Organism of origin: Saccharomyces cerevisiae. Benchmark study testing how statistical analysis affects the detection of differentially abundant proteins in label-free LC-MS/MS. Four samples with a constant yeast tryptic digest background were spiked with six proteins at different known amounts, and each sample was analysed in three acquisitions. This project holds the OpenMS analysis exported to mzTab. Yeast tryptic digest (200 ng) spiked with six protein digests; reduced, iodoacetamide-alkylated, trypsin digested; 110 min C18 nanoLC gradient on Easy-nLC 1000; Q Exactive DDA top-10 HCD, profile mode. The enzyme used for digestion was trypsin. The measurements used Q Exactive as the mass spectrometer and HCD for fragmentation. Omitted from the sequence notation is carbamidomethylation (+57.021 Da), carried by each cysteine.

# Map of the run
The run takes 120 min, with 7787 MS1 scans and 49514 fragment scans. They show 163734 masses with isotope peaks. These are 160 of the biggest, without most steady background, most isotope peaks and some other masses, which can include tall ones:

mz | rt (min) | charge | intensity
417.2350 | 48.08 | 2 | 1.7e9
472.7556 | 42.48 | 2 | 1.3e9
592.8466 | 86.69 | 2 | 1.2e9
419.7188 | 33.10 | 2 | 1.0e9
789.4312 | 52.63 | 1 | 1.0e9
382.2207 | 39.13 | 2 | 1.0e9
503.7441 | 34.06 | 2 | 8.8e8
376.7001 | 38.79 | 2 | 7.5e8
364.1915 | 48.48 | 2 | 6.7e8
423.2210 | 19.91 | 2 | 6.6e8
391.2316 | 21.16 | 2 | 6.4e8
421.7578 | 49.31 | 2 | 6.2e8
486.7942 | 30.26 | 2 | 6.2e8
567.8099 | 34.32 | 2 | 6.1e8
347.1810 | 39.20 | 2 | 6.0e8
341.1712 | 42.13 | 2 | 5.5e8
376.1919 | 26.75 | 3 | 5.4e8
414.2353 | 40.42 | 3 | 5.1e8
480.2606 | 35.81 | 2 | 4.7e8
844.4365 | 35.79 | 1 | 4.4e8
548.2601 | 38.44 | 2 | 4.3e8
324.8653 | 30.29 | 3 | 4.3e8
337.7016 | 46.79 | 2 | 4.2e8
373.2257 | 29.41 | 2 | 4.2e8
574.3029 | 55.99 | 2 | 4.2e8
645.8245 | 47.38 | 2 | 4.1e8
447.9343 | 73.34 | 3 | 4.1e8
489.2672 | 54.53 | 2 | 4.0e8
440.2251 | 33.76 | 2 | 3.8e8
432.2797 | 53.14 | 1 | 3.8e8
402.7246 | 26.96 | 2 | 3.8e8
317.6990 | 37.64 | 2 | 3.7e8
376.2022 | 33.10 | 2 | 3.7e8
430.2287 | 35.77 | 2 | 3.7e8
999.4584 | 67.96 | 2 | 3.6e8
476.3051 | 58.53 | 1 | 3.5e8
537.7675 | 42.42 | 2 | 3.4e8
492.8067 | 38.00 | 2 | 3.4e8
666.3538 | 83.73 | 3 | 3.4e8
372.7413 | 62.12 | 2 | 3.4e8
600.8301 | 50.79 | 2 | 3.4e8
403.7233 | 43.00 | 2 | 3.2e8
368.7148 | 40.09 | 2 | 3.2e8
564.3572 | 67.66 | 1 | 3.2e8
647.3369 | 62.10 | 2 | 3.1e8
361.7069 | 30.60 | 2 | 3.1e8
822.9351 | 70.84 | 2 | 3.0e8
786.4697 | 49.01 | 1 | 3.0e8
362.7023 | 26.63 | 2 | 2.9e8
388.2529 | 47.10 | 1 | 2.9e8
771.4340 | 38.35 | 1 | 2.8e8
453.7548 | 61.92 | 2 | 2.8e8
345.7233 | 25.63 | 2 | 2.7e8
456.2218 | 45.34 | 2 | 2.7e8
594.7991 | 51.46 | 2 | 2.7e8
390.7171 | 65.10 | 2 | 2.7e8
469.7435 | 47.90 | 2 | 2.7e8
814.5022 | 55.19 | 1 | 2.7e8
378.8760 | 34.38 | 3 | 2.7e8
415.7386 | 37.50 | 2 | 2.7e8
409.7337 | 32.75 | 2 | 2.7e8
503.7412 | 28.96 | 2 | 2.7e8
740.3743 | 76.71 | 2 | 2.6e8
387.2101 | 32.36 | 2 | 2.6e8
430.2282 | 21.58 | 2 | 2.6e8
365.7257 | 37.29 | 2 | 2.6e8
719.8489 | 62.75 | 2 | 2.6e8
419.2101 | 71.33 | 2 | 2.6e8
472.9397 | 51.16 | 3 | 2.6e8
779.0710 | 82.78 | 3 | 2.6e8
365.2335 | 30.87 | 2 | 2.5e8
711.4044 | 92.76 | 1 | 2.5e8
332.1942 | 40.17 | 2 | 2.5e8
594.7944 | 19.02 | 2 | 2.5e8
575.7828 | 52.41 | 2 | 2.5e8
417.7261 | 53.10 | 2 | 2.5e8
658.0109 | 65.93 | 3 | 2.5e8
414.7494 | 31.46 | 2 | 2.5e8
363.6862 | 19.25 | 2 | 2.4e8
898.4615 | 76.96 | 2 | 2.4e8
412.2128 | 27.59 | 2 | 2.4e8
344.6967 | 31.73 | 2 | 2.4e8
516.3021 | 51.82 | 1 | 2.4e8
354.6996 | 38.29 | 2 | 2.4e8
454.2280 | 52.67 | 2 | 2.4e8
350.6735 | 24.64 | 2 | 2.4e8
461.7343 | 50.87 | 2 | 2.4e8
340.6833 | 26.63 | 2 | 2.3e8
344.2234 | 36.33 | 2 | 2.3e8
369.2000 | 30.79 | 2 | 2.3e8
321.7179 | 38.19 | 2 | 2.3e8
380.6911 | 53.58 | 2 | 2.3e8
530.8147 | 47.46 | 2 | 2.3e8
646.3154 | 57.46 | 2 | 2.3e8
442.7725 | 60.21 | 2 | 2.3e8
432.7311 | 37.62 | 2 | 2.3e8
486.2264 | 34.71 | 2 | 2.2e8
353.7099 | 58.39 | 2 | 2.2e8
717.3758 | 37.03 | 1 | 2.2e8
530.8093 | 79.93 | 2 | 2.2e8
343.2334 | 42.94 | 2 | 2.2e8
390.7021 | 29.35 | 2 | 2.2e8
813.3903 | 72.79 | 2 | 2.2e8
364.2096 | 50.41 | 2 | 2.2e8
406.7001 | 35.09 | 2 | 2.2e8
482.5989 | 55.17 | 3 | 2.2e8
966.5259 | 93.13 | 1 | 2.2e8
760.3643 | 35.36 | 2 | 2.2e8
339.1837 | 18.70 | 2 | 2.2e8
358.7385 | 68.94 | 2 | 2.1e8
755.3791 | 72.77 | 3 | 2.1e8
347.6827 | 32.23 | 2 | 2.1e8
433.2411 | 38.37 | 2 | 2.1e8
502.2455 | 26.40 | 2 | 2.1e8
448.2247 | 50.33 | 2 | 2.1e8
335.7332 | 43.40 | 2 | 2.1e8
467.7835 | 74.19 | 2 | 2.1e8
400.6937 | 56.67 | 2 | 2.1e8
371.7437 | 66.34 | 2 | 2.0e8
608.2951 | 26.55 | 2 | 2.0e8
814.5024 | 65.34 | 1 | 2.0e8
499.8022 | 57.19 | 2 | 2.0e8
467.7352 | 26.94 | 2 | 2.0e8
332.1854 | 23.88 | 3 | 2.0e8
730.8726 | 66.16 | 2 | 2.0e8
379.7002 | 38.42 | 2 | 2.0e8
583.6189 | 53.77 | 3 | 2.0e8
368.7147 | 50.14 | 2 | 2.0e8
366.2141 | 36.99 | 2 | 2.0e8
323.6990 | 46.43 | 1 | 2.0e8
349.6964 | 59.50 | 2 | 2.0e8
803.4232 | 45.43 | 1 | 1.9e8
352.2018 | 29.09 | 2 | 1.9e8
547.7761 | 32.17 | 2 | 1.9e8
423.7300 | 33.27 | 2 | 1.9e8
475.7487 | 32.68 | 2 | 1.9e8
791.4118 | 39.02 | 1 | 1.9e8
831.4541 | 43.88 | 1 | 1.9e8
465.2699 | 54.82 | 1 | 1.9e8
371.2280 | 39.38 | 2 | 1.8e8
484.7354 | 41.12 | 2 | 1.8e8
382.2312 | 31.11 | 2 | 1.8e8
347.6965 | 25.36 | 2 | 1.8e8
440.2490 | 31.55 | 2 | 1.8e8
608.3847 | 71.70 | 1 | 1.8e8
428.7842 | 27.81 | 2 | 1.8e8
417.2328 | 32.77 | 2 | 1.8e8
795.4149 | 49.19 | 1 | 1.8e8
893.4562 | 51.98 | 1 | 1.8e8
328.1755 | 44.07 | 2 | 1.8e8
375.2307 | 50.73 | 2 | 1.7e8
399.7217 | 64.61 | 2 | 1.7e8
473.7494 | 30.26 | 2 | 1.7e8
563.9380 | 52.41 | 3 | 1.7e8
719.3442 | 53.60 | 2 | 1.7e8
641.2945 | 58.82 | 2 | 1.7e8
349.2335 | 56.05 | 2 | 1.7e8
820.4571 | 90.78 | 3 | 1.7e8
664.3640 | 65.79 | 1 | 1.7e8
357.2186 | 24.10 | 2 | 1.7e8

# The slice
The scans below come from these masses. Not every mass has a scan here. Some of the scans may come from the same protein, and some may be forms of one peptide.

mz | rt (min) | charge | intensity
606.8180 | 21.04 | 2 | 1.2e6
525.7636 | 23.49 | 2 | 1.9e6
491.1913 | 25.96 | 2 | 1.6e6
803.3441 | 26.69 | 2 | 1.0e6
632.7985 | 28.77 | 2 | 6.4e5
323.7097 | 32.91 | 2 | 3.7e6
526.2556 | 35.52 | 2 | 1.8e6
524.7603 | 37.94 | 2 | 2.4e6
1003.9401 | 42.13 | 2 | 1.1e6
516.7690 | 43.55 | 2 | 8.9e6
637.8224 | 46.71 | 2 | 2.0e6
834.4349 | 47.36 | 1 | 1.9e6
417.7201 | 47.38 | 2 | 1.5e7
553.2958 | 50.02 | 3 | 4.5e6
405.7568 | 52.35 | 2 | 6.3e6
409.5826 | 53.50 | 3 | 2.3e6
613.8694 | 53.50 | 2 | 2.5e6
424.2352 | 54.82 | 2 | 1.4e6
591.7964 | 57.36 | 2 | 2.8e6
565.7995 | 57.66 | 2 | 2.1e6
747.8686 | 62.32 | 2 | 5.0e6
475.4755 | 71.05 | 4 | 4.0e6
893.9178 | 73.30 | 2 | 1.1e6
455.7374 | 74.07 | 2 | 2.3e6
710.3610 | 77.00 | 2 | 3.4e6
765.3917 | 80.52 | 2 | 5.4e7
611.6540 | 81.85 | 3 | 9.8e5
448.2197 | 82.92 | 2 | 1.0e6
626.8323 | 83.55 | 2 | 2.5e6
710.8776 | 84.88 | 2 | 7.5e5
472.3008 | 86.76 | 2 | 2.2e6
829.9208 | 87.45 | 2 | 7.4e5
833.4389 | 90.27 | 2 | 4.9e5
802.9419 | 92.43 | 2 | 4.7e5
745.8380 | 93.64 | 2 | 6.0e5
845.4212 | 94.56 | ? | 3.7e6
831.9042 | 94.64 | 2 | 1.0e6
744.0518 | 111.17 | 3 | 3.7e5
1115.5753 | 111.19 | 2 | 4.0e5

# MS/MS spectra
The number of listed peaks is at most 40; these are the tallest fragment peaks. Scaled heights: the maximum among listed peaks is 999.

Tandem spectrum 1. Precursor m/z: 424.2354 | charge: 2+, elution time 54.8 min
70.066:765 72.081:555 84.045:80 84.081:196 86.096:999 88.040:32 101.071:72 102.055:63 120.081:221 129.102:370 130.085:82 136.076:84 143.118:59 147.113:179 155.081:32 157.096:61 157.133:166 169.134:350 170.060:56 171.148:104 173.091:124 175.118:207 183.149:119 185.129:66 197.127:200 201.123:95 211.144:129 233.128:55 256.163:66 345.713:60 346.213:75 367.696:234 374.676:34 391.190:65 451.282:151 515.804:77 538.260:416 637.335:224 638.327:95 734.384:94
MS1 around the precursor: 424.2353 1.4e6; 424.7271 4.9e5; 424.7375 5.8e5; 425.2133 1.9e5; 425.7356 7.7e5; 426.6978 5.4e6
Sequence: LPVNYNK
Assignment confidence: 45%
Also possible: LPVFTDR - 25%; something unlisted - 30%
Another sequence also explains some of the peaks.
Fragments explained for the leading candidate: 147.113 is y(1), 538.260 is y(4), 637.335 is y(5), 734.384 is y(6), 367.696 is y(6)(2+), 211.144 is b(2), 129.102 is y(1)-18, 130.085 is y(1)-17, 183.149 is a(2), 169.134 is internal-PV-28, 197.127 is internal-PV, 70.066 is immonium P, 72.081 is immonium V, 84.081 is immonium K-17, 86.096 is immonium L/I, 136.076 is immonium Y

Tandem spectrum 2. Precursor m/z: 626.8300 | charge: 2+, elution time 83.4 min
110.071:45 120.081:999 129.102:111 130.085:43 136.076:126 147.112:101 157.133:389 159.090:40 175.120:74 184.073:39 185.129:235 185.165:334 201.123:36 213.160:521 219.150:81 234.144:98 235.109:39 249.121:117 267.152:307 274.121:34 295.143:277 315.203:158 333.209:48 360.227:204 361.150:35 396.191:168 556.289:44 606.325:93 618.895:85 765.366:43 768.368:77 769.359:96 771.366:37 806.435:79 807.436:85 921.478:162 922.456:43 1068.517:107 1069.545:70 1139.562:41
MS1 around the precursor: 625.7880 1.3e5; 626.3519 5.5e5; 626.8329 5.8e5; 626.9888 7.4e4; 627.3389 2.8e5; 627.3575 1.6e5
Sequence: LAFDSLCLVSK
Assignment confidence: 99%
Source protein: Midasin (MDN1, Q12019)
Peaks accounted for: 147.112 is y(1), 234.144 is y(2), 333.209 is y(3), 606.325 is y(5), 806.435 is y(7), 921.478 is y(8), 1139.562 is y(10), 185.129 is b(2), 129.102 is y(1)-18, 130.085 is y(1)-17, 315.203 is y(3)-18, 157.133 is a(2), 185.165 is internal-LV-28, 201.123 is internal-SL, 213.160 is internal-LV, 274.121 is internal-LC, 361.150 is internal-SLC, 120.081 is immonium F

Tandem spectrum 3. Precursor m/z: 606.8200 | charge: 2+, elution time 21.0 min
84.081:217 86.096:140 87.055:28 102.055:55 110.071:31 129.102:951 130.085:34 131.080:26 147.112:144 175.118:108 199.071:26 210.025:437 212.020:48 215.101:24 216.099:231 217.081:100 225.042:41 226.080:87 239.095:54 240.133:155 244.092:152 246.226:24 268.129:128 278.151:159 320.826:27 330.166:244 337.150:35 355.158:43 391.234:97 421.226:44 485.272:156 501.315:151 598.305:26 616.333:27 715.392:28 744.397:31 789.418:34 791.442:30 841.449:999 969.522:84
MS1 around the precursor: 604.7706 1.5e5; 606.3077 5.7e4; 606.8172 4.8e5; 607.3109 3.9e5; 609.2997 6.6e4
Sequence: NEKPQDQVVR
Assignment confidence: 99%
Source protein: Protein TMA108 (TMA108, P40462)
Peaks accounted for: 175.118 is y(1), 501.315 is y(4), 616.333 is y(5), 744.397 is y(6), 841.449 is y(7), 421.226 is y(7)(2+), 969.522 is y(8), 485.272 is y(8)(2+), 244.092 is b(2), 226.080 is b(2)-18, 355.158 is b(3)-17, 87.055 is a(1), 216.099 is a(2), 598.305 is precursor-17(2+), 84.081 is immonium K-17, 102.055 is immonium E

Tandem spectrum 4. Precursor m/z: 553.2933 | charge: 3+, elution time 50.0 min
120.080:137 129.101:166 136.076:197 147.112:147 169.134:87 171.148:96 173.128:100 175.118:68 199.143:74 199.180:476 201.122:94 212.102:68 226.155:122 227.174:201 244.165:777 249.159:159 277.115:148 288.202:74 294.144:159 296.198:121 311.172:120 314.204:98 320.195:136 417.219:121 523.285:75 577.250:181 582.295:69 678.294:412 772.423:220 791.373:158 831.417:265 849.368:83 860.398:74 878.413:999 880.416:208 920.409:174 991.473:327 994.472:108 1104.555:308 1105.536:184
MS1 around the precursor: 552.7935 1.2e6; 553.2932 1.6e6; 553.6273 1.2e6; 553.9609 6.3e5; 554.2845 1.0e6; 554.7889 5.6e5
Sequence: NPVLAANSTQFRDPK
Assignment confidence: 90%
Source protein: Invertase 2 (SUC2, P00724)
Peaks accounted for: 147.112 is y(1), 244.165 is y(2), 582.295 is y(10)(2+), 772.423 is y(14)(2+), 212.102 is b(2), 311.172 is b(3), 129.101 is y(1)-18, 226.155 is y(2)-18, 294.144 is b(3)-17, 120.080 is immonium F

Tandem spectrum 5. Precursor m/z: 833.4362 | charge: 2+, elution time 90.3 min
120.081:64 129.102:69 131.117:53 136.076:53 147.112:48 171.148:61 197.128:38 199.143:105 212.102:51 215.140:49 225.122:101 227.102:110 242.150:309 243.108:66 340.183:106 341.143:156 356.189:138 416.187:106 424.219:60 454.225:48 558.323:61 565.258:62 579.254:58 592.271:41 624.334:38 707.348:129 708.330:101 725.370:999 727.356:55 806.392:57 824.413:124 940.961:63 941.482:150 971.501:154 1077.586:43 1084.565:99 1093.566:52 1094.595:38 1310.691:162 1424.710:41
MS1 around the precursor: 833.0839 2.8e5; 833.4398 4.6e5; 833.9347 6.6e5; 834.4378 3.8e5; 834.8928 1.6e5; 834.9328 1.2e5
Sequence: IQNPEIFVPGFNYK
Assignment confidence: 99%
Source protein: Ubiquinone biosynthesis O-methyltransferase, mitochondrial (COQ3, P27680)
Peaks accounted for: 147.112 is y(1), 424.219 is y(3), 725.370 is y(6), 971.501 is y(8), 1084.565 is y(9), 1310.691 is y(11), 1424.710 is y(12), 242.150 is b(2), 356.189 is b(3), 129.102 is y(1)-18, 708.330 is y(6)-17, 225.122 is b(2)-17, 565.258 is b(5)-17, 1077.586 is b(10)-18, 197.128 is internal-VP, 212.102 is internal-NP, 227.102 is internal-PE, 243.108 is internal-QN, 341.143 is internal-NPE, 579.254 is internal-PGFNY, 120.081 is immonium F, 136.076 is immonium Y

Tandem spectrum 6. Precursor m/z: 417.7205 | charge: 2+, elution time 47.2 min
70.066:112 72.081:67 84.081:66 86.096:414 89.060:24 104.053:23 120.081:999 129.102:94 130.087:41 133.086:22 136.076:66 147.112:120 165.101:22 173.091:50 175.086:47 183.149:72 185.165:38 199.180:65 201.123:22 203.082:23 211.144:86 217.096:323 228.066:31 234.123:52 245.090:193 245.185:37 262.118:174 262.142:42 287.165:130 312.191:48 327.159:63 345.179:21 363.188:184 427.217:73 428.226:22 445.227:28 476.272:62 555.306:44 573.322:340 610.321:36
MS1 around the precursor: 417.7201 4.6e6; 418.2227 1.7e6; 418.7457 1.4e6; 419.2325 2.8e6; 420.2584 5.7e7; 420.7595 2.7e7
Sequence: FNPLTDK
Assignment confidence: 99%
Source protein: Aconitate hydratase, mitochondrial (ACO1, P19414)
Peaks accounted for: 147.112 is y(1), 262.142 is y(2), 363.188 is y(3), 476.272 is y(4), 573.322 is y(5), 287.165 is y(5)(2+), 262.118 is b(2), 129.102 is y(1)-18, 130.087 is y(1)-17, 345.179 is y(3)-18, 555.306 is y(5)-18, 245.090 is b(2)-17, 234.123 is a(2), 183.149 is internal-PL-28, 211.144 is internal-PL, 312.191 is internal-PLT, 427.217 is internal-PLTD, 70.066 is immonium P, 84.081 is immonium K-17, 86.096 is immonium L/I, 120.081 is immonium F

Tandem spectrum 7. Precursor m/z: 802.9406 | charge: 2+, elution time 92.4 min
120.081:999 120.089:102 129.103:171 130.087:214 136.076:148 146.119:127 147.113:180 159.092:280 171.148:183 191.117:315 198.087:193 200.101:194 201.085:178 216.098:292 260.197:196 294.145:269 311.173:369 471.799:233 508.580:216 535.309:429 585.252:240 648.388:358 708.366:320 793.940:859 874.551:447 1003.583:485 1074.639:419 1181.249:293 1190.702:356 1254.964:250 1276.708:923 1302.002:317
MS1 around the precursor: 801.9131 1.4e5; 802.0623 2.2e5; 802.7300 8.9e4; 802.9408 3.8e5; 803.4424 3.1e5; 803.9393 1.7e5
Sequence: QSISDAELLLSSTIK
Assignment confidence: 99%
Source protein: Midasin (MDN1, Q12019)
Peaks accounted for: 147.113 is y(1), 260.197 is y(2), 535.309 is y(5), 648.388 is y(6), 874.551 is y(8), 1074.639 is y(10), 1276.708 is y(12), 216.098 is b(2), 129.103 is y(1)-18, 130.087 is y(1)-17, 198.087 is b(2)-18, 311.173 is b(3)-18, 585.252 is b(6)-17, 793.940 is precursor-18(2+), 201.085 is internal-AE

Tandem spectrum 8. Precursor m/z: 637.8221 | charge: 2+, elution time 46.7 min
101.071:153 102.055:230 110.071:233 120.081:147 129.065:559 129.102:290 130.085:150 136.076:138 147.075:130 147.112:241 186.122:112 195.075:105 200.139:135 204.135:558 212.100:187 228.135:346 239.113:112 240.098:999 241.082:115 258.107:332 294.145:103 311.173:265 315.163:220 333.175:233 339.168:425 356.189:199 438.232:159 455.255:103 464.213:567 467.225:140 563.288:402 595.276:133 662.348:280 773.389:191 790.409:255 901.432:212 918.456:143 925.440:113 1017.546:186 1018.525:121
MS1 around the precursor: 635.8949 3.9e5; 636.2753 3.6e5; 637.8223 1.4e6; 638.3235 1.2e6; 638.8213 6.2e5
Sequence: EQVQQVVMEGK
Assignment confidence: 99%
Source protein: Chromatin-remodeling ATPase INO80 (INO80, P53115)
Peaks accounted for: 147.112 is y(1), 204.135 is y(2), 333.175 is y(3), 464.213 is y(4), 563.288 is y(5), 662.348 is y(6), 790.409 is y(7), 918.456 is y(8), 1017.546 is y(9), 258.107 is b(2), 129.102 is y(1)-18, 130.085 is y(1)-17, 186.122 is y(2)-18, 315.163 is y(3)-18, 773.389 is y(7)-17, 901.432 is y(8)-17, 240.098 is b(2)-18, 241.082 is b(2)-17, 339.168 is b(3)-18, 467.225 is b(4)-18, 595.276 is b(5)-18, 925.440 is b(8)-17, 102.055 is a(1), 200.139 is internal-QV-28, 228.135 is internal-QV, 356.189 is internal-QVQ, 101.071 is immonium Q

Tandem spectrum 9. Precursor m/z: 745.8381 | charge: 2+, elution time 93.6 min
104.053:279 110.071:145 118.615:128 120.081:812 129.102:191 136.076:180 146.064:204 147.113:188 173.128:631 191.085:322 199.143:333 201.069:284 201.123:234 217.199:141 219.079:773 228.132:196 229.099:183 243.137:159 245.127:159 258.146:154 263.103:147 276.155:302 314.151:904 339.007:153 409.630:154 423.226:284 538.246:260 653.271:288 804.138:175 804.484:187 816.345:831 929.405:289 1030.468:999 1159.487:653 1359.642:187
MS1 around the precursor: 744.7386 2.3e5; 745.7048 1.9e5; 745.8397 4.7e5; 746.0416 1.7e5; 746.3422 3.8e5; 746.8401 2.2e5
Sequence: MSIETLYDDFEK
Assignment confidence: 99%
Source protein: Oligomycin resistance ATP-dependent permease YOR1 (YOR1, P53049)
Peaks accounted for: 147.113 is y(1), 276.155 is y(2), 423.226 is y(3), 538.246 is y(4), 653.271 is y(5), 816.345 is y(6), 1030.468 is y(8), 1359.642 is y(11), 219.079 is b(2), 129.102 is y(1)-18, 258.146 is y(2)-18, 201.069 is b(2)-18, 314.151 is b(3)-18, 191.085 is a(2), 173.128 is internal-SI-28, 201.123 is internal-SI, 263.103 is internal-DF, 104.053 is immonium M, 120.081 is immonium F, 136.076 is immonium Y

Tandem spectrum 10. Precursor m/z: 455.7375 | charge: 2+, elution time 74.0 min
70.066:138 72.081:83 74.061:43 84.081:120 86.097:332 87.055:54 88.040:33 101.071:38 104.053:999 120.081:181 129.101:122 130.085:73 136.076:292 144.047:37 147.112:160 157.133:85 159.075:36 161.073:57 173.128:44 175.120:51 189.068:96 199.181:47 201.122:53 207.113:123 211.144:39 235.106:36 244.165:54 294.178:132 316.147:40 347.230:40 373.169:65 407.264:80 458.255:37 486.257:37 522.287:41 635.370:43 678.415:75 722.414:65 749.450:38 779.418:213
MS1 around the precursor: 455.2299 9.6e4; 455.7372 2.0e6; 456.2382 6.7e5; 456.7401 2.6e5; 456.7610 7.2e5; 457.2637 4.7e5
Sequence: MGSLDLFK
Assignment confidence: 99%
Source protein: ATP-dependent rRNA helicase RRP3 (RRP3, P38712)
Peaks accounted for: 147.112 is y(1), 294.178 is y(2), 407.264 is y(3), 522.287 is y(4), 635.370 is y(5), 722.414 is y(6), 779.418 is y(7), 189.068 is b(2), 129.101 is y(1)-18, 130.085 is y(1)-17, 161.073 is a(2), 173.128 is internal-SL-28, 201.122 is internal-SL, 316.147 is internal-SLD, 373.169 is internal-GSLD, 84.081 is immonium K-17, 86.097 is immonium L/I, 88.040 is immonium D, 104.053 is immonium M, 120.081 is immonium F

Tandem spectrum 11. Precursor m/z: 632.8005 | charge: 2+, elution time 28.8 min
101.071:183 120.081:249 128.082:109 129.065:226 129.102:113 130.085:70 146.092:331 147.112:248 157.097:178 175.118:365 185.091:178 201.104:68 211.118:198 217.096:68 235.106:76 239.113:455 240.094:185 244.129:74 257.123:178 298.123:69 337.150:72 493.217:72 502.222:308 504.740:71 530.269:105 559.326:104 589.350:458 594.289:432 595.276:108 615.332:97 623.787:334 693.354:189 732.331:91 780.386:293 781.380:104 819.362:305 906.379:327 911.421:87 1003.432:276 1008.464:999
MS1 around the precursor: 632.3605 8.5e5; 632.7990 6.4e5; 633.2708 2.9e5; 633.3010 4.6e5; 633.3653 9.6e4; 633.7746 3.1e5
Sequence: QQPMSVGSTSSR
Assignment confidence: 99%
Source protein: Transcriptional regulatory protein LGE1 (LGE1, Q02796)
Peaks accounted for: 175.118 is y(1), 594.289 is y(6), 693.354 is y(7), 780.386 is y(8), 911.421 is y(9), 1008.464 is y(10), 504.740 is y(10)(2+), 257.123 is b(2), 1003.432 is b(10), 239.113 is b(2)-18, 240.094 is b(2)-17, 337.150 is b(3)-17, 101.071 is a(1), 623.787 is precursor-18(2+), 129.102 is internal-VG-28, 157.097 is internal-VG, 244.129 is internal-SVG

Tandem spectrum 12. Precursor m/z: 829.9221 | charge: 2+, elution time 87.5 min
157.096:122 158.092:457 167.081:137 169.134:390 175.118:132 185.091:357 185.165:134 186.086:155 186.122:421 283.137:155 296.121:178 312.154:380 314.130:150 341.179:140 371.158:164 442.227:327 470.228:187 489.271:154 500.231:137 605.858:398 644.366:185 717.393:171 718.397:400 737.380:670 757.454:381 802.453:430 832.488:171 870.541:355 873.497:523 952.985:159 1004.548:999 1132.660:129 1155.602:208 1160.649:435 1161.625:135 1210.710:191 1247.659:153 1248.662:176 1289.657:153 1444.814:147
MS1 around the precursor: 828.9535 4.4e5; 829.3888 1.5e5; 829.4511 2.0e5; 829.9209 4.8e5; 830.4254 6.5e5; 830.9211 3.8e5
Sequence: NAPSEGVMASLLNVEK
Assignment confidence: 99%
Source protein: Chromatin-remodeling ATPase INO80 (INO80, P53115)
Peaks accounted for: 489.271 is y(4), 802.453 is y(7), 873.497 is y(8), 1004.548 is y(9), 1160.649 is y(11), 1289.657 is y(12), 737.380 is y(14)(2+), 186.086 is b(2), 283.137 is b(3), 158.092 is a(2), 296.121 is internal-PSE-18, 314.130 is internal-PSE

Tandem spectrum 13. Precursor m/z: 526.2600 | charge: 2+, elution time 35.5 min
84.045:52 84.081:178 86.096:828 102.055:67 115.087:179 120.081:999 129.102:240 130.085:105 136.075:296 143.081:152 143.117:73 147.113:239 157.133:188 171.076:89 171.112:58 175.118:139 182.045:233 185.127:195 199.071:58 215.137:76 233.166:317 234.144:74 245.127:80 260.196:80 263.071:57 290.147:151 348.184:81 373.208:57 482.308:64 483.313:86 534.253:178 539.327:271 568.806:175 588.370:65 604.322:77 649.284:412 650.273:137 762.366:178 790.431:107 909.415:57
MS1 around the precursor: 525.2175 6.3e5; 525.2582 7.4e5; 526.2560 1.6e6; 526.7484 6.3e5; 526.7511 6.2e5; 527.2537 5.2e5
Sequence: AAFIDGENSK
Assignment confidence: 99%
Source protein: Alpha-1,2-mannosyltransferase ALG9 (ALG9, P53868)
Peaks accounted for: 147.113 is y(1), 234.144 is y(2), 348.184 is y(3), 534.253 is y(5), 649.284 is y(6), 762.366 is y(7), 909.415 is y(8), 143.081 is b(2), 290.147 is b(3), 129.102 is y(1)-18, 130.085 is y(1)-17, 115.087 is a(2), 84.045 is immonium E-18, 84.081 is immonium K-17, 86.096 is immonium L/I, 102.055 is immonium E, 120.081 is immonium F

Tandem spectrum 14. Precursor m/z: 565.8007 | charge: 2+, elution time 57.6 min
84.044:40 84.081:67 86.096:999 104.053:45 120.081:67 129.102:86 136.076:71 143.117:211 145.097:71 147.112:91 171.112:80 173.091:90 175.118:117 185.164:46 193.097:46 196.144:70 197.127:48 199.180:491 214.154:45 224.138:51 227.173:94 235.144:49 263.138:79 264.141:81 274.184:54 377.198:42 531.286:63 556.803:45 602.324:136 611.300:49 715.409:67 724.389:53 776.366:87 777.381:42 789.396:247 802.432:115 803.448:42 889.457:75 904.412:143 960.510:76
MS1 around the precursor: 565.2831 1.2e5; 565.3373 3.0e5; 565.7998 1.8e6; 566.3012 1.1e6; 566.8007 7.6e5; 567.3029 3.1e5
Sequence: IIDPSDLTEK
Assignment confidence: 90%
Source protein: Guanine nucleotide-exchange factor SEC12 (SEC12, P11655)
Peaks accounted for: 147.112 is y(1), 377.198 is y(3), 789.396 is y(7), 904.412 is y(8), 227.173 is b(2), 129.102 is y(1)-18, 199.180 is a(2), 556.803 is precursor-18(2+), 84.044 is immonium E-18, 84.081 is immonium K-17, 86.096 is immonium L/I

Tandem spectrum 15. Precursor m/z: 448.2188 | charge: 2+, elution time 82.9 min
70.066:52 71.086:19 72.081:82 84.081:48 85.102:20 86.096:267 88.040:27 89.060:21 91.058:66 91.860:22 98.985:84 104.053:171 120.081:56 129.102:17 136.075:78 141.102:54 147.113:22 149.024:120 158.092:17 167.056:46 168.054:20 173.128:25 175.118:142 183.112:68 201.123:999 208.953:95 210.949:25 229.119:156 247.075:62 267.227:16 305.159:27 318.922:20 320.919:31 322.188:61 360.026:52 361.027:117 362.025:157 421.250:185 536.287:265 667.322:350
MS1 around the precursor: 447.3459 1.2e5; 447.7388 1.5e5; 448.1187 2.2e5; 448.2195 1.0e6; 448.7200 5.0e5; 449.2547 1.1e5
Sequence: DLMDVFR
Assignment confidence: 99%
Source protein: Midasin (MDN1, Q12019)
Peaks accounted for: 175.118 is y(1), 322.188 is y(2), 421.250 is y(3), 536.287 is y(4), 667.322 is y(5), 229.119 is b(2), 158.092 is y(1)-17, 305.159 is y(2)-17, 88.040 is a(1), 201.123 is a(2), 247.075 is internal-MD, 72.081 is immonium V, 86.096 is immonium L/I, 104.053 is immonium M, 120.081 is immonium F

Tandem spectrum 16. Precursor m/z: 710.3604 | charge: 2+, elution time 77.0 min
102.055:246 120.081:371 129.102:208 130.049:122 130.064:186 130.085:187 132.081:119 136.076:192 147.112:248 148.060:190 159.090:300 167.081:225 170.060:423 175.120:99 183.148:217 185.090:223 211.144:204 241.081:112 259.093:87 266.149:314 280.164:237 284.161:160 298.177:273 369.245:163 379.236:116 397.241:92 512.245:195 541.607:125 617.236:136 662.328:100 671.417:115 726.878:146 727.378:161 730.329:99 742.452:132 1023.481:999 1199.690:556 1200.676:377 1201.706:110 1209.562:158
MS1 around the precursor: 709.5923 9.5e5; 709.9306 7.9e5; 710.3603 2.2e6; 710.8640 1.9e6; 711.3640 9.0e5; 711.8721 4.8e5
Sequence: LPSVPECFTIEK
Assignment confidence: 90%
Source protein: Midasin (MDN1, Q12019)
Peaks accounted for: 147.112 is y(1), 1023.481 is y(8), 512.245 is y(8)(2+), 1209.562 is y(10), 211.144 is b(2), 298.177 is b(3), 397.241 is b(4), 129.102 is y(1)-18, 130.085 is y(1)-17, 280.164 is b(3)-18, 379.236 is b(4)-18, 183.148 is a(2), 266.149 is internal-PSV-18, 284.161 is internal-PSV, 102.055 is immonium E, 120.081 is immonium F

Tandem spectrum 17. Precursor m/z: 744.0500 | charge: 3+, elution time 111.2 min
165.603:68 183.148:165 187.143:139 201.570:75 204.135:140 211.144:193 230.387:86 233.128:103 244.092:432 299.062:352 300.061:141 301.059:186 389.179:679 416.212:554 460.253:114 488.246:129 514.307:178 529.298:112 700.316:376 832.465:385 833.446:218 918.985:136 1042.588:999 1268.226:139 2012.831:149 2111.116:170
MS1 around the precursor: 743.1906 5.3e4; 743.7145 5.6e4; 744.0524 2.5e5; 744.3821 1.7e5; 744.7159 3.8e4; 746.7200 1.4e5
Sequence: DQLEDVPYQVPLFGVLPDGK with an M+1 precursor
Assignment confidence: 85%
Also possible: something unlisted - 15%
Source protein: Protein TMA108 (TMA108, P40462)
Peaks accounted for: 204.135 is y(2), 416.212 is y(4), 529.298 is y(5), 832.465 is y(8), 1042.588 is y(10), 244.092 is b(2), 700.316 is b(6), 183.148 is internal-PL-28, 211.144 is internal-PL, 389.179 is internal-PYQ, 488.246 is internal-VPYQ

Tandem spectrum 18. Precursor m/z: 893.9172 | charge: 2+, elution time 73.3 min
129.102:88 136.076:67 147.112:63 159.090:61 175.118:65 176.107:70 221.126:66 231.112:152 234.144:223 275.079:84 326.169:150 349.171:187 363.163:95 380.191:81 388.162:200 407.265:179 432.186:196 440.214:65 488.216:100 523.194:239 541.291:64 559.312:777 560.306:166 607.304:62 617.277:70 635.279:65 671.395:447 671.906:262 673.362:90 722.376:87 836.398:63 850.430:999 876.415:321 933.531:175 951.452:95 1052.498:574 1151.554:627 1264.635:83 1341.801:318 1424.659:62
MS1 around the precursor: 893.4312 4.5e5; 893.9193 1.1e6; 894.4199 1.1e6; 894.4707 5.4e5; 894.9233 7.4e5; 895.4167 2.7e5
Sequence: FTNCIVTDYNPIDSK
Assignment confidence: 99%
Source protein: Chromatin-remodeling ATPase INO80 (INO80, P53115)
Peaks accounted for: 147.112 is y(1), 234.144 is y(2), 349.171 is y(3), 559.312 is y(5), 673.362 is y(6), 951.452 is y(8), 1052.498 is y(9), 1151.554 is y(10), 1264.635 is y(11), 1424.659 is y(12), 363.163 is b(3), 523.194 is b(4), 836.398 is b(7), 129.102 is y(1)-18, 541.291 is y(5)-18, 231.112 is b(2)-18, 221.126 is a(2), 275.079 is internal-NC, 326.169 is internal-PID, 388.162 is internal-NCI, 440.214 is internal-NPID, 136.076 is immonium Y

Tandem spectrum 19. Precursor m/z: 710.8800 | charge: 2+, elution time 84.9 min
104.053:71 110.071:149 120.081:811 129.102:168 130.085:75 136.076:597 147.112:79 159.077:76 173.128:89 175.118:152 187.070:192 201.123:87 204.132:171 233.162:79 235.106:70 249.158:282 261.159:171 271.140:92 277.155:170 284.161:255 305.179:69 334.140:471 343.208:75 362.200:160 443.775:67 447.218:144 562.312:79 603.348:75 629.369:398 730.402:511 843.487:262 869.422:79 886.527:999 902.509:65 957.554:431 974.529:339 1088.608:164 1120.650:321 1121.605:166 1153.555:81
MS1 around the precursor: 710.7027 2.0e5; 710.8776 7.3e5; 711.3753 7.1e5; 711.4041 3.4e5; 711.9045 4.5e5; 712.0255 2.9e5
Sequence: GEFIMITGPIGTGK
Assignment confidence: 99%
Source protein: Oligomycin resistance ATP-dependent permease YOR1 (YOR1, P53049)
Peaks accounted for: 147.112 is y(1), 204.132 is y(2), 305.179 is y(3), 362.200 is y(4), 730.402 is y(8), 843.487 is y(9), 974.529 is y(10), 187.070 is b(2), 334.140 is b(3), 447.218 is b(4), 129.102 is y(1)-18, 130.085 is y(1)-17, 159.077 is a(2), 233.162 is internal-FI-28, 261.159 is internal-FI, 104.053 is immonium M, 120.081 is immonium F

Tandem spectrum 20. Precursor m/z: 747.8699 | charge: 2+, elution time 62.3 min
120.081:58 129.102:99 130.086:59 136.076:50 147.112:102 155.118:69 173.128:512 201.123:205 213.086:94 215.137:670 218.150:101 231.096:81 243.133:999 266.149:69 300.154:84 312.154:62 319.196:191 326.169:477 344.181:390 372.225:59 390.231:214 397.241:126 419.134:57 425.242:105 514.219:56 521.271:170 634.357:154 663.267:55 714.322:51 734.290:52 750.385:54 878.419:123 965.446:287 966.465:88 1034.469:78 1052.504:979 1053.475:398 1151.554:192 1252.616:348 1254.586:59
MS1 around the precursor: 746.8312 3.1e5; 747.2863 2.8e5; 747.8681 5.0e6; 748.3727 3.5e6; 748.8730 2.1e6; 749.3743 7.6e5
Sequence: IETVSSEDLMATAK
Assignment confidence: 99%
Source protein: Saccharopine dehydrogenase [NADP(+), L-glutamate-forming] (LYS9, P38999)
Peaks accounted for: 147.112 is y(1), 218.150 is y(2), 319.196 is y(3), 390.231 is y(4), 521.271 is y(5), 634.357 is y(6), 878.419 is y(8), 965.446 is y(9), 1052.504 is y(10), 1151.554 is y(11), 1252.616 is y(12), 243.133 is b(2), 344.181 is b(3), 129.102 is y(1)-18, 130.086 is y(1)-17, 201.123 is y(2)-17, 372.225 is y(4)-18, 1034.469 is y(10)-18, 326.169 is b(3)-18, 425.242 is b(4)-18, 215.137 is a(2), 213.086 is internal-ET-18, 231.096 is internal-ET

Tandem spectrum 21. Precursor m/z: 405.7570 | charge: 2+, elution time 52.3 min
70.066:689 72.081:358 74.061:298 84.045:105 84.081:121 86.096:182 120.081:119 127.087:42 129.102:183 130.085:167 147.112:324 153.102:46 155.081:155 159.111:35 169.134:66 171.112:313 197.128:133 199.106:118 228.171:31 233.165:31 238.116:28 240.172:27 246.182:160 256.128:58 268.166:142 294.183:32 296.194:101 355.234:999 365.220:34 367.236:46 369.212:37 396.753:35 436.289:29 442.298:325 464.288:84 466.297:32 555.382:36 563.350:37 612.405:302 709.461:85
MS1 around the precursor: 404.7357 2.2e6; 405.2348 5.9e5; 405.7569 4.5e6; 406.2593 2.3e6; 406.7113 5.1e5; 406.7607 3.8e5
Sequence: TPGLPVVK
Assignment confidence: 99%
Source protein: Protein TMA108 (TMA108, P40462)
Peaks accounted for: 147.112 is y(1), 246.182 is y(2), 442.298 is y(4), 555.382 is y(5), 612.405 is y(6), 709.461 is y(7), 355.234 is y(7)(2+), 199.106 is b(2), 256.128 is b(3), 369.212 is b(4), 129.102 is y(1)-18, 130.085 is y(1)-17, 228.171 is y(2)-18, 238.116 is b(3)-18, 74.061 is a(1), 171.112 is a(2), 396.753 is precursor-18(2+), 127.087 is internal-PG-28, 155.081 is internal-PG, 169.134 is internal-PV-28, 197.128 is internal-PV, 268.166 is internal-PGL, 296.194 is internal-PVV, 464.288 is internal-PGLPV, 563.350 is internal-PGLPVV, 70.066 is immonium P, 72.081 is immonium V, 84.081 is immonium K-17, 86.096 is immonium L/I

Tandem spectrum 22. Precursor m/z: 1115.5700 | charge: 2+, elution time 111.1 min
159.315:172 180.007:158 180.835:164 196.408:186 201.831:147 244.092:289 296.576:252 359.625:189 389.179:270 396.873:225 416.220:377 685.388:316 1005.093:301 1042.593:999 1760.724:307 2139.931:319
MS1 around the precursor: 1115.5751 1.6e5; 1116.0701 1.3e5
Sequence: DQLEDVPYQVPLFGVLPDGK with an M+1 precursor
Assignment confidence: 55%
Also possible: DQLEDVPYQ[Deamidated]VPLFGVLPDGK - 5%; something unlisted - 40%
Deamidation and a 13C precursor both add about 1 Da.
Source protein: Protein TMA108 (TMA108, P40462), if the peptide is right
Fragments explained for the leading candidate: 416.220 is y(4), 685.388 is y(7), 1042.593 is y(10), 244.092 is b(2), 389.179 is internal-PYQ

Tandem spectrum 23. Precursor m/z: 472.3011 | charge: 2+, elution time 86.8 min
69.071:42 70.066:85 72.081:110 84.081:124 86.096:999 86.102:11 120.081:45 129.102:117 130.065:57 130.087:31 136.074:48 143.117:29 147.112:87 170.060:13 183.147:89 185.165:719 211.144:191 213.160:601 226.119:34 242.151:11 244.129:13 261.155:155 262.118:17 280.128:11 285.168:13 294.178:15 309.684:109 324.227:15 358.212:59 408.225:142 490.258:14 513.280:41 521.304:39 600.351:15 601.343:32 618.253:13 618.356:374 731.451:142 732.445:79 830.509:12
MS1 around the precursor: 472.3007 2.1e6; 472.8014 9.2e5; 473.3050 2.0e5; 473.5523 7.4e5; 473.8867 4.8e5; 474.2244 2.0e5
Sequence: IVIPLFNK
Assignment confidence: 99%
Source protein: Protein TMA108 (TMA108, P40462)
Peaks accounted for: 147.112 is y(1), 261.155 is y(2), 408.225 is y(3), 521.304 is y(4), 618.356 is y(5), 309.684 is y(5)(2+), 731.451 is y(6), 830.509 is y(7), 213.160 is b(2), 129.102 is y(1)-18, 130.087 is y(1)-17, 244.129 is y(2)-17, 601.343 is y(5)-17, 185.165 is a(2), 183.147 is internal-IP-28, 211.144 is internal-IP, 262.118 is internal-FN, 324.227 is internal-IPL, 358.212 is internal-PLF, 70.066 is immonium P, 72.081 is immonium V, 84.081 is immonium K-17, 86.096 is immonium L/I, 120.081 is immonium F

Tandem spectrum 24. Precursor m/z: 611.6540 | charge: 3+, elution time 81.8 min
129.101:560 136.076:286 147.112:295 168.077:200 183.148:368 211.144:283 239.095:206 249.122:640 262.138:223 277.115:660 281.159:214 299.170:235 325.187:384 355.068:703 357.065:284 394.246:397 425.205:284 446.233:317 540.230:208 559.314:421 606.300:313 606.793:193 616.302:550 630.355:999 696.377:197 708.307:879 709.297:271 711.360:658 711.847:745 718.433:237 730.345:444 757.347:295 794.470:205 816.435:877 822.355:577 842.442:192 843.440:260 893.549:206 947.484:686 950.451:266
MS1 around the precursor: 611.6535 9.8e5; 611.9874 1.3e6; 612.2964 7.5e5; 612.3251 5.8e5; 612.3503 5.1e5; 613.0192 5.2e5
Sequence: QGLLPLNFKNPADYDK
Assignment confidence: 99%
Source protein: Aconitate hydratase, mitochondrial (ACO1, P19414)
Peaks accounted for: 147.112 is y(1), 262.138 is y(2), 425.205 is y(3), 540.230 is y(4), 708.307 is y(6), 822.355 is y(7), 950.451 is y(8), 606.300 is y(10)(2+), 711.360 is y(12)(2+), 299.170 is b(3), 129.101 is y(1)-18, 168.077 is b(2)-18, 281.159 is b(3)-18, 394.246 is b(4)-18, 718.433 is b(7)-18, 696.377 is b(13)-17(2+), 325.187 is internal-PLN, 136.076 is immonium Y

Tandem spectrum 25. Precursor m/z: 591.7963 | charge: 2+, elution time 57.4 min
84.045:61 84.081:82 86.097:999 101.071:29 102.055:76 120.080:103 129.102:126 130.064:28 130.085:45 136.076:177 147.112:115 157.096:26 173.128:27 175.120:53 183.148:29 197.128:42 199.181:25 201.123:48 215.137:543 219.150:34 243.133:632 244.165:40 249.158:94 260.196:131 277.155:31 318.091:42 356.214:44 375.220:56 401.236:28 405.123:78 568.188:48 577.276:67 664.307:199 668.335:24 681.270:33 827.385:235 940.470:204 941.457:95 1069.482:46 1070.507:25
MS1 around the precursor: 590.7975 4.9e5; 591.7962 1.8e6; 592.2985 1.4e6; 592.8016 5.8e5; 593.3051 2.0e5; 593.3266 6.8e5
Sequence: IEIYSSDDLK
Assignment confidence: 99%
Source protein: Invertase 2 (SUC2, P00724)
Peaks accounted for: 147.112 is y(1), 260.196 is y(2), 375.220 is y(3), 577.276 is y(5), 664.307 is y(6), 827.385 is y(7), 940.470 is y(8), 243.133 is b(2), 356.214 is b(3), 129.102 is y(1)-18, 130.085 is y(1)-17, 215.137 is a(2), 249.158 is internal-IY-28, 277.155 is internal-IY, 318.091 is internal-SDD, 405.123 is internal-SSDD, 84.045 is immonium E-18, 84.081 is immonium K-17, 86.097 is immonium L/I, 102.055 is immonium E, 136.076 is immonium Y

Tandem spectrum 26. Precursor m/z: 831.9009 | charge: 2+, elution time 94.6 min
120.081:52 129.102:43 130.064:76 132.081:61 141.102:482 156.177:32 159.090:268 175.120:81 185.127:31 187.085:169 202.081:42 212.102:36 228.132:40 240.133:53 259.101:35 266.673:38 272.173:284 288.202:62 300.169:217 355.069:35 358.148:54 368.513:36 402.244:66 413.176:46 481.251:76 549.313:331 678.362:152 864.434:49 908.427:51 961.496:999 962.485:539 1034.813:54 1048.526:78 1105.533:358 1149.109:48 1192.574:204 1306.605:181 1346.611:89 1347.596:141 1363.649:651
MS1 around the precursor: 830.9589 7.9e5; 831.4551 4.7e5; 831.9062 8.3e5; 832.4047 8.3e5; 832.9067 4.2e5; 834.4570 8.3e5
Sequence: LWGNSGSPWEFNLR
Assignment confidence: 99%
Source protein: Midasin (MDN1, Q12019)
Peaks accounted for: 175.120 is y(1), 288.202 is y(2), 402.244 is y(3), 549.313 is y(4), 678.362 is y(5), 864.434 is y(6), 961.496 is y(7), 481.251 is y(7)(2+), 1048.526 is y(8), 1105.533 is y(9), 1192.574 is y(10), 1306.605 is y(11), 1363.649 is y(12), 300.169 is b(2), 1346.611 is y(12)-17, 272.173 is a(2), 202.081 is internal-NS, 228.132 is internal-NL, 259.101 is internal-GNS, 358.148 is internal-WGN, 120.081 is immonium F, 159.090 is immonium W

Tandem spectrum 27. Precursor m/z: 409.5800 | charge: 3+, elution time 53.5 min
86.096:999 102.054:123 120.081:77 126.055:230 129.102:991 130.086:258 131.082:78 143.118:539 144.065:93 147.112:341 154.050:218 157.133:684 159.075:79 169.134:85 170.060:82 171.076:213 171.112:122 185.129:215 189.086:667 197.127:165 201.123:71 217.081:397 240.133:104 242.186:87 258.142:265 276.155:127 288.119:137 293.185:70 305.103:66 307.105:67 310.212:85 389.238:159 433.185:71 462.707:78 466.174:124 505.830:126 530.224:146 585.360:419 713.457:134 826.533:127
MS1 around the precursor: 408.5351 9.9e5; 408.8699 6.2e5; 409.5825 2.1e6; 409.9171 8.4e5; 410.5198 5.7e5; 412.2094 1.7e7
Sequence: SEAILKPVIEK
Assignment confidence: 90%
Source protein: Midasin (MDN1, Q12019)
Peaks accounted for: 147.112 is y(1), 276.155 is y(2), 389.238 is y(3), 585.360 is y(5), 293.185 is y(5)(2+), 713.457 is y(6), 826.533 is y(7), 505.830 is y(9)(2+), 217.081 is b(2), 288.119 is b(3), 129.102 is y(1)-18, 130.086 is y(1)-17, 258.142 is y(2)-18, 189.086 is a(2), 157.133 is internal-AI-28, 169.134 is internal-PV-28, 185.129 is internal-AI, 197.127 is internal-PV, 242.186 is internal-LK, 310.212 is internal-PVI, 86.096 is immonium L/I, 102.054 is immonium E

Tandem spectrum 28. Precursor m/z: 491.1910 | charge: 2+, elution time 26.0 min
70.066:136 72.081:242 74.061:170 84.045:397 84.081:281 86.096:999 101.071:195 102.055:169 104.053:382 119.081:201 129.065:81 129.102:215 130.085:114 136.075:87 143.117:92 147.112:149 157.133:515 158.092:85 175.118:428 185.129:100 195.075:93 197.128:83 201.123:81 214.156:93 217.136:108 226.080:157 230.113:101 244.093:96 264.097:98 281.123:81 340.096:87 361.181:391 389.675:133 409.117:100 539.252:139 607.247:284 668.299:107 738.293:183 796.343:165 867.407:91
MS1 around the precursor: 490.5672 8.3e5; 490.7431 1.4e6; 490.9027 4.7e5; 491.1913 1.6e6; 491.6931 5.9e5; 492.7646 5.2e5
Sequence: ENMDMGER
Assignment confidence: 95%
Source protein: ATP-dependent rRNA helicase RRP3 (RRP3, P38712)
Peaks accounted for: 175.118 is y(1), 361.181 is y(3), 607.247 is y(5), 738.293 is y(6), 244.093 is b(2), 158.092 is y(1)-17, 226.080 is b(2)-18, 102.055 is a(1), 84.045 is immonium E-18, 104.053 is immonium M

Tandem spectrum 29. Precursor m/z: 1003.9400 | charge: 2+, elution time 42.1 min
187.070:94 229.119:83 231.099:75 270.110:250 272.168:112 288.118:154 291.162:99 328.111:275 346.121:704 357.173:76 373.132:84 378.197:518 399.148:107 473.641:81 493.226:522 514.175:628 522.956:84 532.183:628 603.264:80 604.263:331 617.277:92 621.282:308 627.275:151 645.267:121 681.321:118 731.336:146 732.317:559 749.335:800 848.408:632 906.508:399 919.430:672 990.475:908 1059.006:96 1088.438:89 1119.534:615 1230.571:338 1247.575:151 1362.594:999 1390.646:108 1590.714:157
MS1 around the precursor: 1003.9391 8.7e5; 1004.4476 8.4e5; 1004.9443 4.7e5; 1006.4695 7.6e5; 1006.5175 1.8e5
Sequence: ADTEDIDQEAAVQQDSGSK
Assignment confidence: 99%
Source protein: Midasin (MDN1, Q12019)
Peaks accounted for: 291.162 is y(3), 378.197 is y(4), 493.226 is y(5), 621.282 is y(6), 749.335 is y(7), 848.408 is y(8), 919.430 is y(9), 990.475 is y(10), 1119.534 is y(11), 1247.575 is y(12), 1362.594 is y(13), 1590.714 is y(15), 187.070 is b(2), 288.118 is b(3), 532.183 is b(5), 645.267 is b(6), 1088.438 is b(10), 603.264 is y(6)-18, 604.263 is y(6)-17, 731.336 is y(7)-18, 732.317 is y(7)-17, 1230.571 is y(12)-17, 270.110 is b(3)-18, 399.148 is b(4)-18, 514.175 is b(5)-18, 617.277 is a(6), 229.119 is internal-DI, 328.111 is internal-DTE-18, 346.121 is internal-DTE, 357.173 is internal-IDQ, 373.132 is internal-DQE

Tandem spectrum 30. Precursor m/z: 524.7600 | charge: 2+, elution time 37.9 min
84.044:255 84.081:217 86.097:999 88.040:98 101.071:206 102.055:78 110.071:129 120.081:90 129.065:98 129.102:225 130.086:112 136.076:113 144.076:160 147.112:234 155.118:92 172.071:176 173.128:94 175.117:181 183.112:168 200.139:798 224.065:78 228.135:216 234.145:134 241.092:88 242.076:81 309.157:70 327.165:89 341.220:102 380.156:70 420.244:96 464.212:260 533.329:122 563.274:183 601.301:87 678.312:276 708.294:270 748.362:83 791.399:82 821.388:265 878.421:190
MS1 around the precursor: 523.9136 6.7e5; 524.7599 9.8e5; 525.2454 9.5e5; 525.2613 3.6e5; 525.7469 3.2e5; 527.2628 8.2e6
Sequence: NLISEEESK
Assignment confidence: 99%
Source protein: Elongator complex protein 4 (ELP4, Q02884)
Peaks accounted for: 147.112 is y(1), 234.145 is y(2), 821.388 is y(7), 228.135 is b(2), 341.220 is b(3), 129.102 is y(1)-18, 130.086 is y(1)-17, 200.139 is a(2), 84.044 is immonium E-18, 84.081 is immonium K-17, 86.097 is immonium L/I, 102.055 is immonium E

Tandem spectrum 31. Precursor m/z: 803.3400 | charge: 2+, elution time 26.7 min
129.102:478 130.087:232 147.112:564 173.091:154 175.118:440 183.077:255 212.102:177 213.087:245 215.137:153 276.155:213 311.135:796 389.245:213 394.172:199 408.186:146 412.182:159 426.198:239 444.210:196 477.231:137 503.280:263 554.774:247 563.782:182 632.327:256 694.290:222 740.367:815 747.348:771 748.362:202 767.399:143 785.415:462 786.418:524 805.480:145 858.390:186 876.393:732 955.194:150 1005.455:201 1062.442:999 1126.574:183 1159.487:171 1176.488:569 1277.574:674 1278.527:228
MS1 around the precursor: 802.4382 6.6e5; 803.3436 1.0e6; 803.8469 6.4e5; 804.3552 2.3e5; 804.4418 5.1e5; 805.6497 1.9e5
Sequence: EAQTNGEEDENLEK
Assignment confidence: 90%
Source protein: Midasin (MDN1, Q12019)
Peaks accounted for: 147.112 is y(1), 276.155 is y(2), 389.245 is y(3), 503.280 is y(4), 632.327 is y(5), 747.348 is y(6), 876.393 is y(7), 1005.455 is y(8), 1062.442 is y(9), 1176.488 is y(10), 1277.574 is y(11), 129.102 is y(1)-18, 130.087 is y(1)-17, 858.390 is y(7)-18, 1159.487 is y(10)-17, 694.290 is y(12)-18(2+), 183.077 is b(2)-18, 311.135 is b(3)-18, 412.182 is b(4)-18, 173.091 is a(2)

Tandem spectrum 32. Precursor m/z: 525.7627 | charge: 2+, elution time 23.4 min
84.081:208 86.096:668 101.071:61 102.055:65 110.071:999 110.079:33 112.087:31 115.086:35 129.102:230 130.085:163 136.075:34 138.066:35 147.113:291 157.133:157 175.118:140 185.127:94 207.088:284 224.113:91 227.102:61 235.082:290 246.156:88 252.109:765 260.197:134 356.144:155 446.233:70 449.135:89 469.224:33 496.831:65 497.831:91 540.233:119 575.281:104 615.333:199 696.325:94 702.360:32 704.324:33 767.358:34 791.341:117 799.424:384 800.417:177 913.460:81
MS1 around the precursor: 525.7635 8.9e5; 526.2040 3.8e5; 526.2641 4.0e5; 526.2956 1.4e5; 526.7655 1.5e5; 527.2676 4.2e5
Sequence: HNPSPEEIK
Assignment confidence: 99%
Source protein: Casein kinase I homolog HRR25 (HRR25, P29295)
Peaks accounted for: 147.113 is y(1), 260.197 is y(2), 615.333 is y(5), 702.360 is y(6), 799.424 is y(7), 913.460 is y(8), 252.109 is b(2), 791.341 is b(7), 129.102 is y(1)-18, 130.085 is y(1)-17, 235.082 is b(2)-17, 224.113 is a(2), 227.102 is internal-PE, 356.144 is internal-PEE, 540.233 is internal-PSPEE, 84.081 is immonium K-17, 86.096 is immonium L/I, 102.055 is immonium E, 110.071 is immonium H

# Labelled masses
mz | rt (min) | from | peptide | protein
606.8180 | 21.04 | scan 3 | NEKPQDQVVR | TMA108
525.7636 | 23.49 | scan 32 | HNPSPEEIK | HRR25
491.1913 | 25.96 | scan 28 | ENMDMGER | RRP3
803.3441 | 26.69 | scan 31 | EAQTNGEEDENLEK | MDN1
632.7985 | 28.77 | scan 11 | QQPMSVGSTSSR | LGE1
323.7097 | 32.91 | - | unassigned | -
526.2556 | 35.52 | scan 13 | AAFIDGENSK | ALG9
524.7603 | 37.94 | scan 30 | NLISEEESK | ELP4
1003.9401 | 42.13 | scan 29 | ADTEDIDQEAAVQQDSGSK | MDN1
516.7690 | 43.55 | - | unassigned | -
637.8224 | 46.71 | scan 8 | EQVQQVVMEGK | INO80
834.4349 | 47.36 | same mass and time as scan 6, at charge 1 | FNPLTDK | ACO1
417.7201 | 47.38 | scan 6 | FNPLTDK | ACO1
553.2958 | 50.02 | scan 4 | NPVLAANSTQFRDPK | SUC2
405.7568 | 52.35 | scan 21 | TPGLPVVK | TMA108
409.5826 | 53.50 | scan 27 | SEAILKPVIEK | MDN1
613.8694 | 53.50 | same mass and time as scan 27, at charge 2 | SEAILKPVIEK | MDN1
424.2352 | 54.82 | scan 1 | LPVNYNK (only a guess) | -
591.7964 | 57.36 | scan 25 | IEIYSSDDLK | SUC2
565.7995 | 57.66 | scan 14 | IIDPSDLTEK | SEC12
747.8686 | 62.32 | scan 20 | IETVSSEDLMATAK | LYS9
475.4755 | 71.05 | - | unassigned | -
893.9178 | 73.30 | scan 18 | FTNCIVTDYNPIDSK | INO80
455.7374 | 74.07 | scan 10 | MGSLDLFK | RRP3
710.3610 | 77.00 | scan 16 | LPSVPECFTIEK | MDN1
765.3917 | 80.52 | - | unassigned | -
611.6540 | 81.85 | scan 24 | QGLLPLNFKNPADYDK | ACO1
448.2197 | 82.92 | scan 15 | DLMDVFR | MDN1
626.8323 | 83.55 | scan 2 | LAFDSLCLVSK | MDN1
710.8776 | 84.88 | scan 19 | GEFIMITGPIGTGK | YOR1
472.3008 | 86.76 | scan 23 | IVIPLFNK | TMA108
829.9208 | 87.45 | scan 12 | NAPSEGVMASLLNVEK | INO80
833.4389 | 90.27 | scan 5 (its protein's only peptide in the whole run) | IQNPEIFVPGFNYK | COQ3 (rests on one peptide)
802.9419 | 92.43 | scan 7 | QSISDAELLLSSTIK | MDN1
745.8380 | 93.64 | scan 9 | MSIETLYDDFEK | YOR1
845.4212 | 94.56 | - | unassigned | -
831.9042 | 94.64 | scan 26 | LWGNSGSPWEFNLR | MDN1
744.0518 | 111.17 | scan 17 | DQLEDVPYQVPLFGVLPDGK with an M+1 precursor | TMA108
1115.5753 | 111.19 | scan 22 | DQLEDVPYQVPLFGVLPDGK with an M+1 precursor (uncertain) | TMA108, if the peptide is right

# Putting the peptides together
- Scans 2, 7, 15, 16, 26, 27, 29 and 31: 8 peptides of Midasin (MDN1, Q12019). These scans cover residues 237-248, 1000-1010, 1927-1940, 2661-2667, 2802-2816, 4386-4404, 4470-4483 and 4723-4733 of its 4910 residues.
- Scans 3, 17, 21 and 23: 4 peptides of Protein TMA108 (TMA108, P40462). These scans cover residues 489-496, 525-544, 676-683 and 842-851 of its 946 residues. Scan 22 may belong here too.
- Scans 4 and 25: 2 peptides of Invertase 2 (SUC2, P00724). These scans cover residues 159-173 and 195-204 of its 532 residues.
- Scans 6 and 24: 2 peptides of Aconitate hydratase, mitochondrial (ACO1, P19414). These scans cover residues 504-510 and 699-714 of its 778 residues.
- Scans 8, 12 and 18: 3 peptides of Chromatin-remodeling ATPase INO80 (INO80, P53115). These scans cover residues 356-370, 1180-1195 and 1440-1450 of its 1489 residues.
- Scans 9 and 19: 2 peptides of Oligomycin resistance ATP-dependent permease YOR1 (YOR1, P53049). These scans cover residues 148-159 and 614-627 of its 1477 residues.
- Scans 10 and 28: 2 peptides of ATP-dependent rRNA helicase RRP3 (RRP3, P38712). These scans cover residues 361-368 and 494-501 of its 501 residues.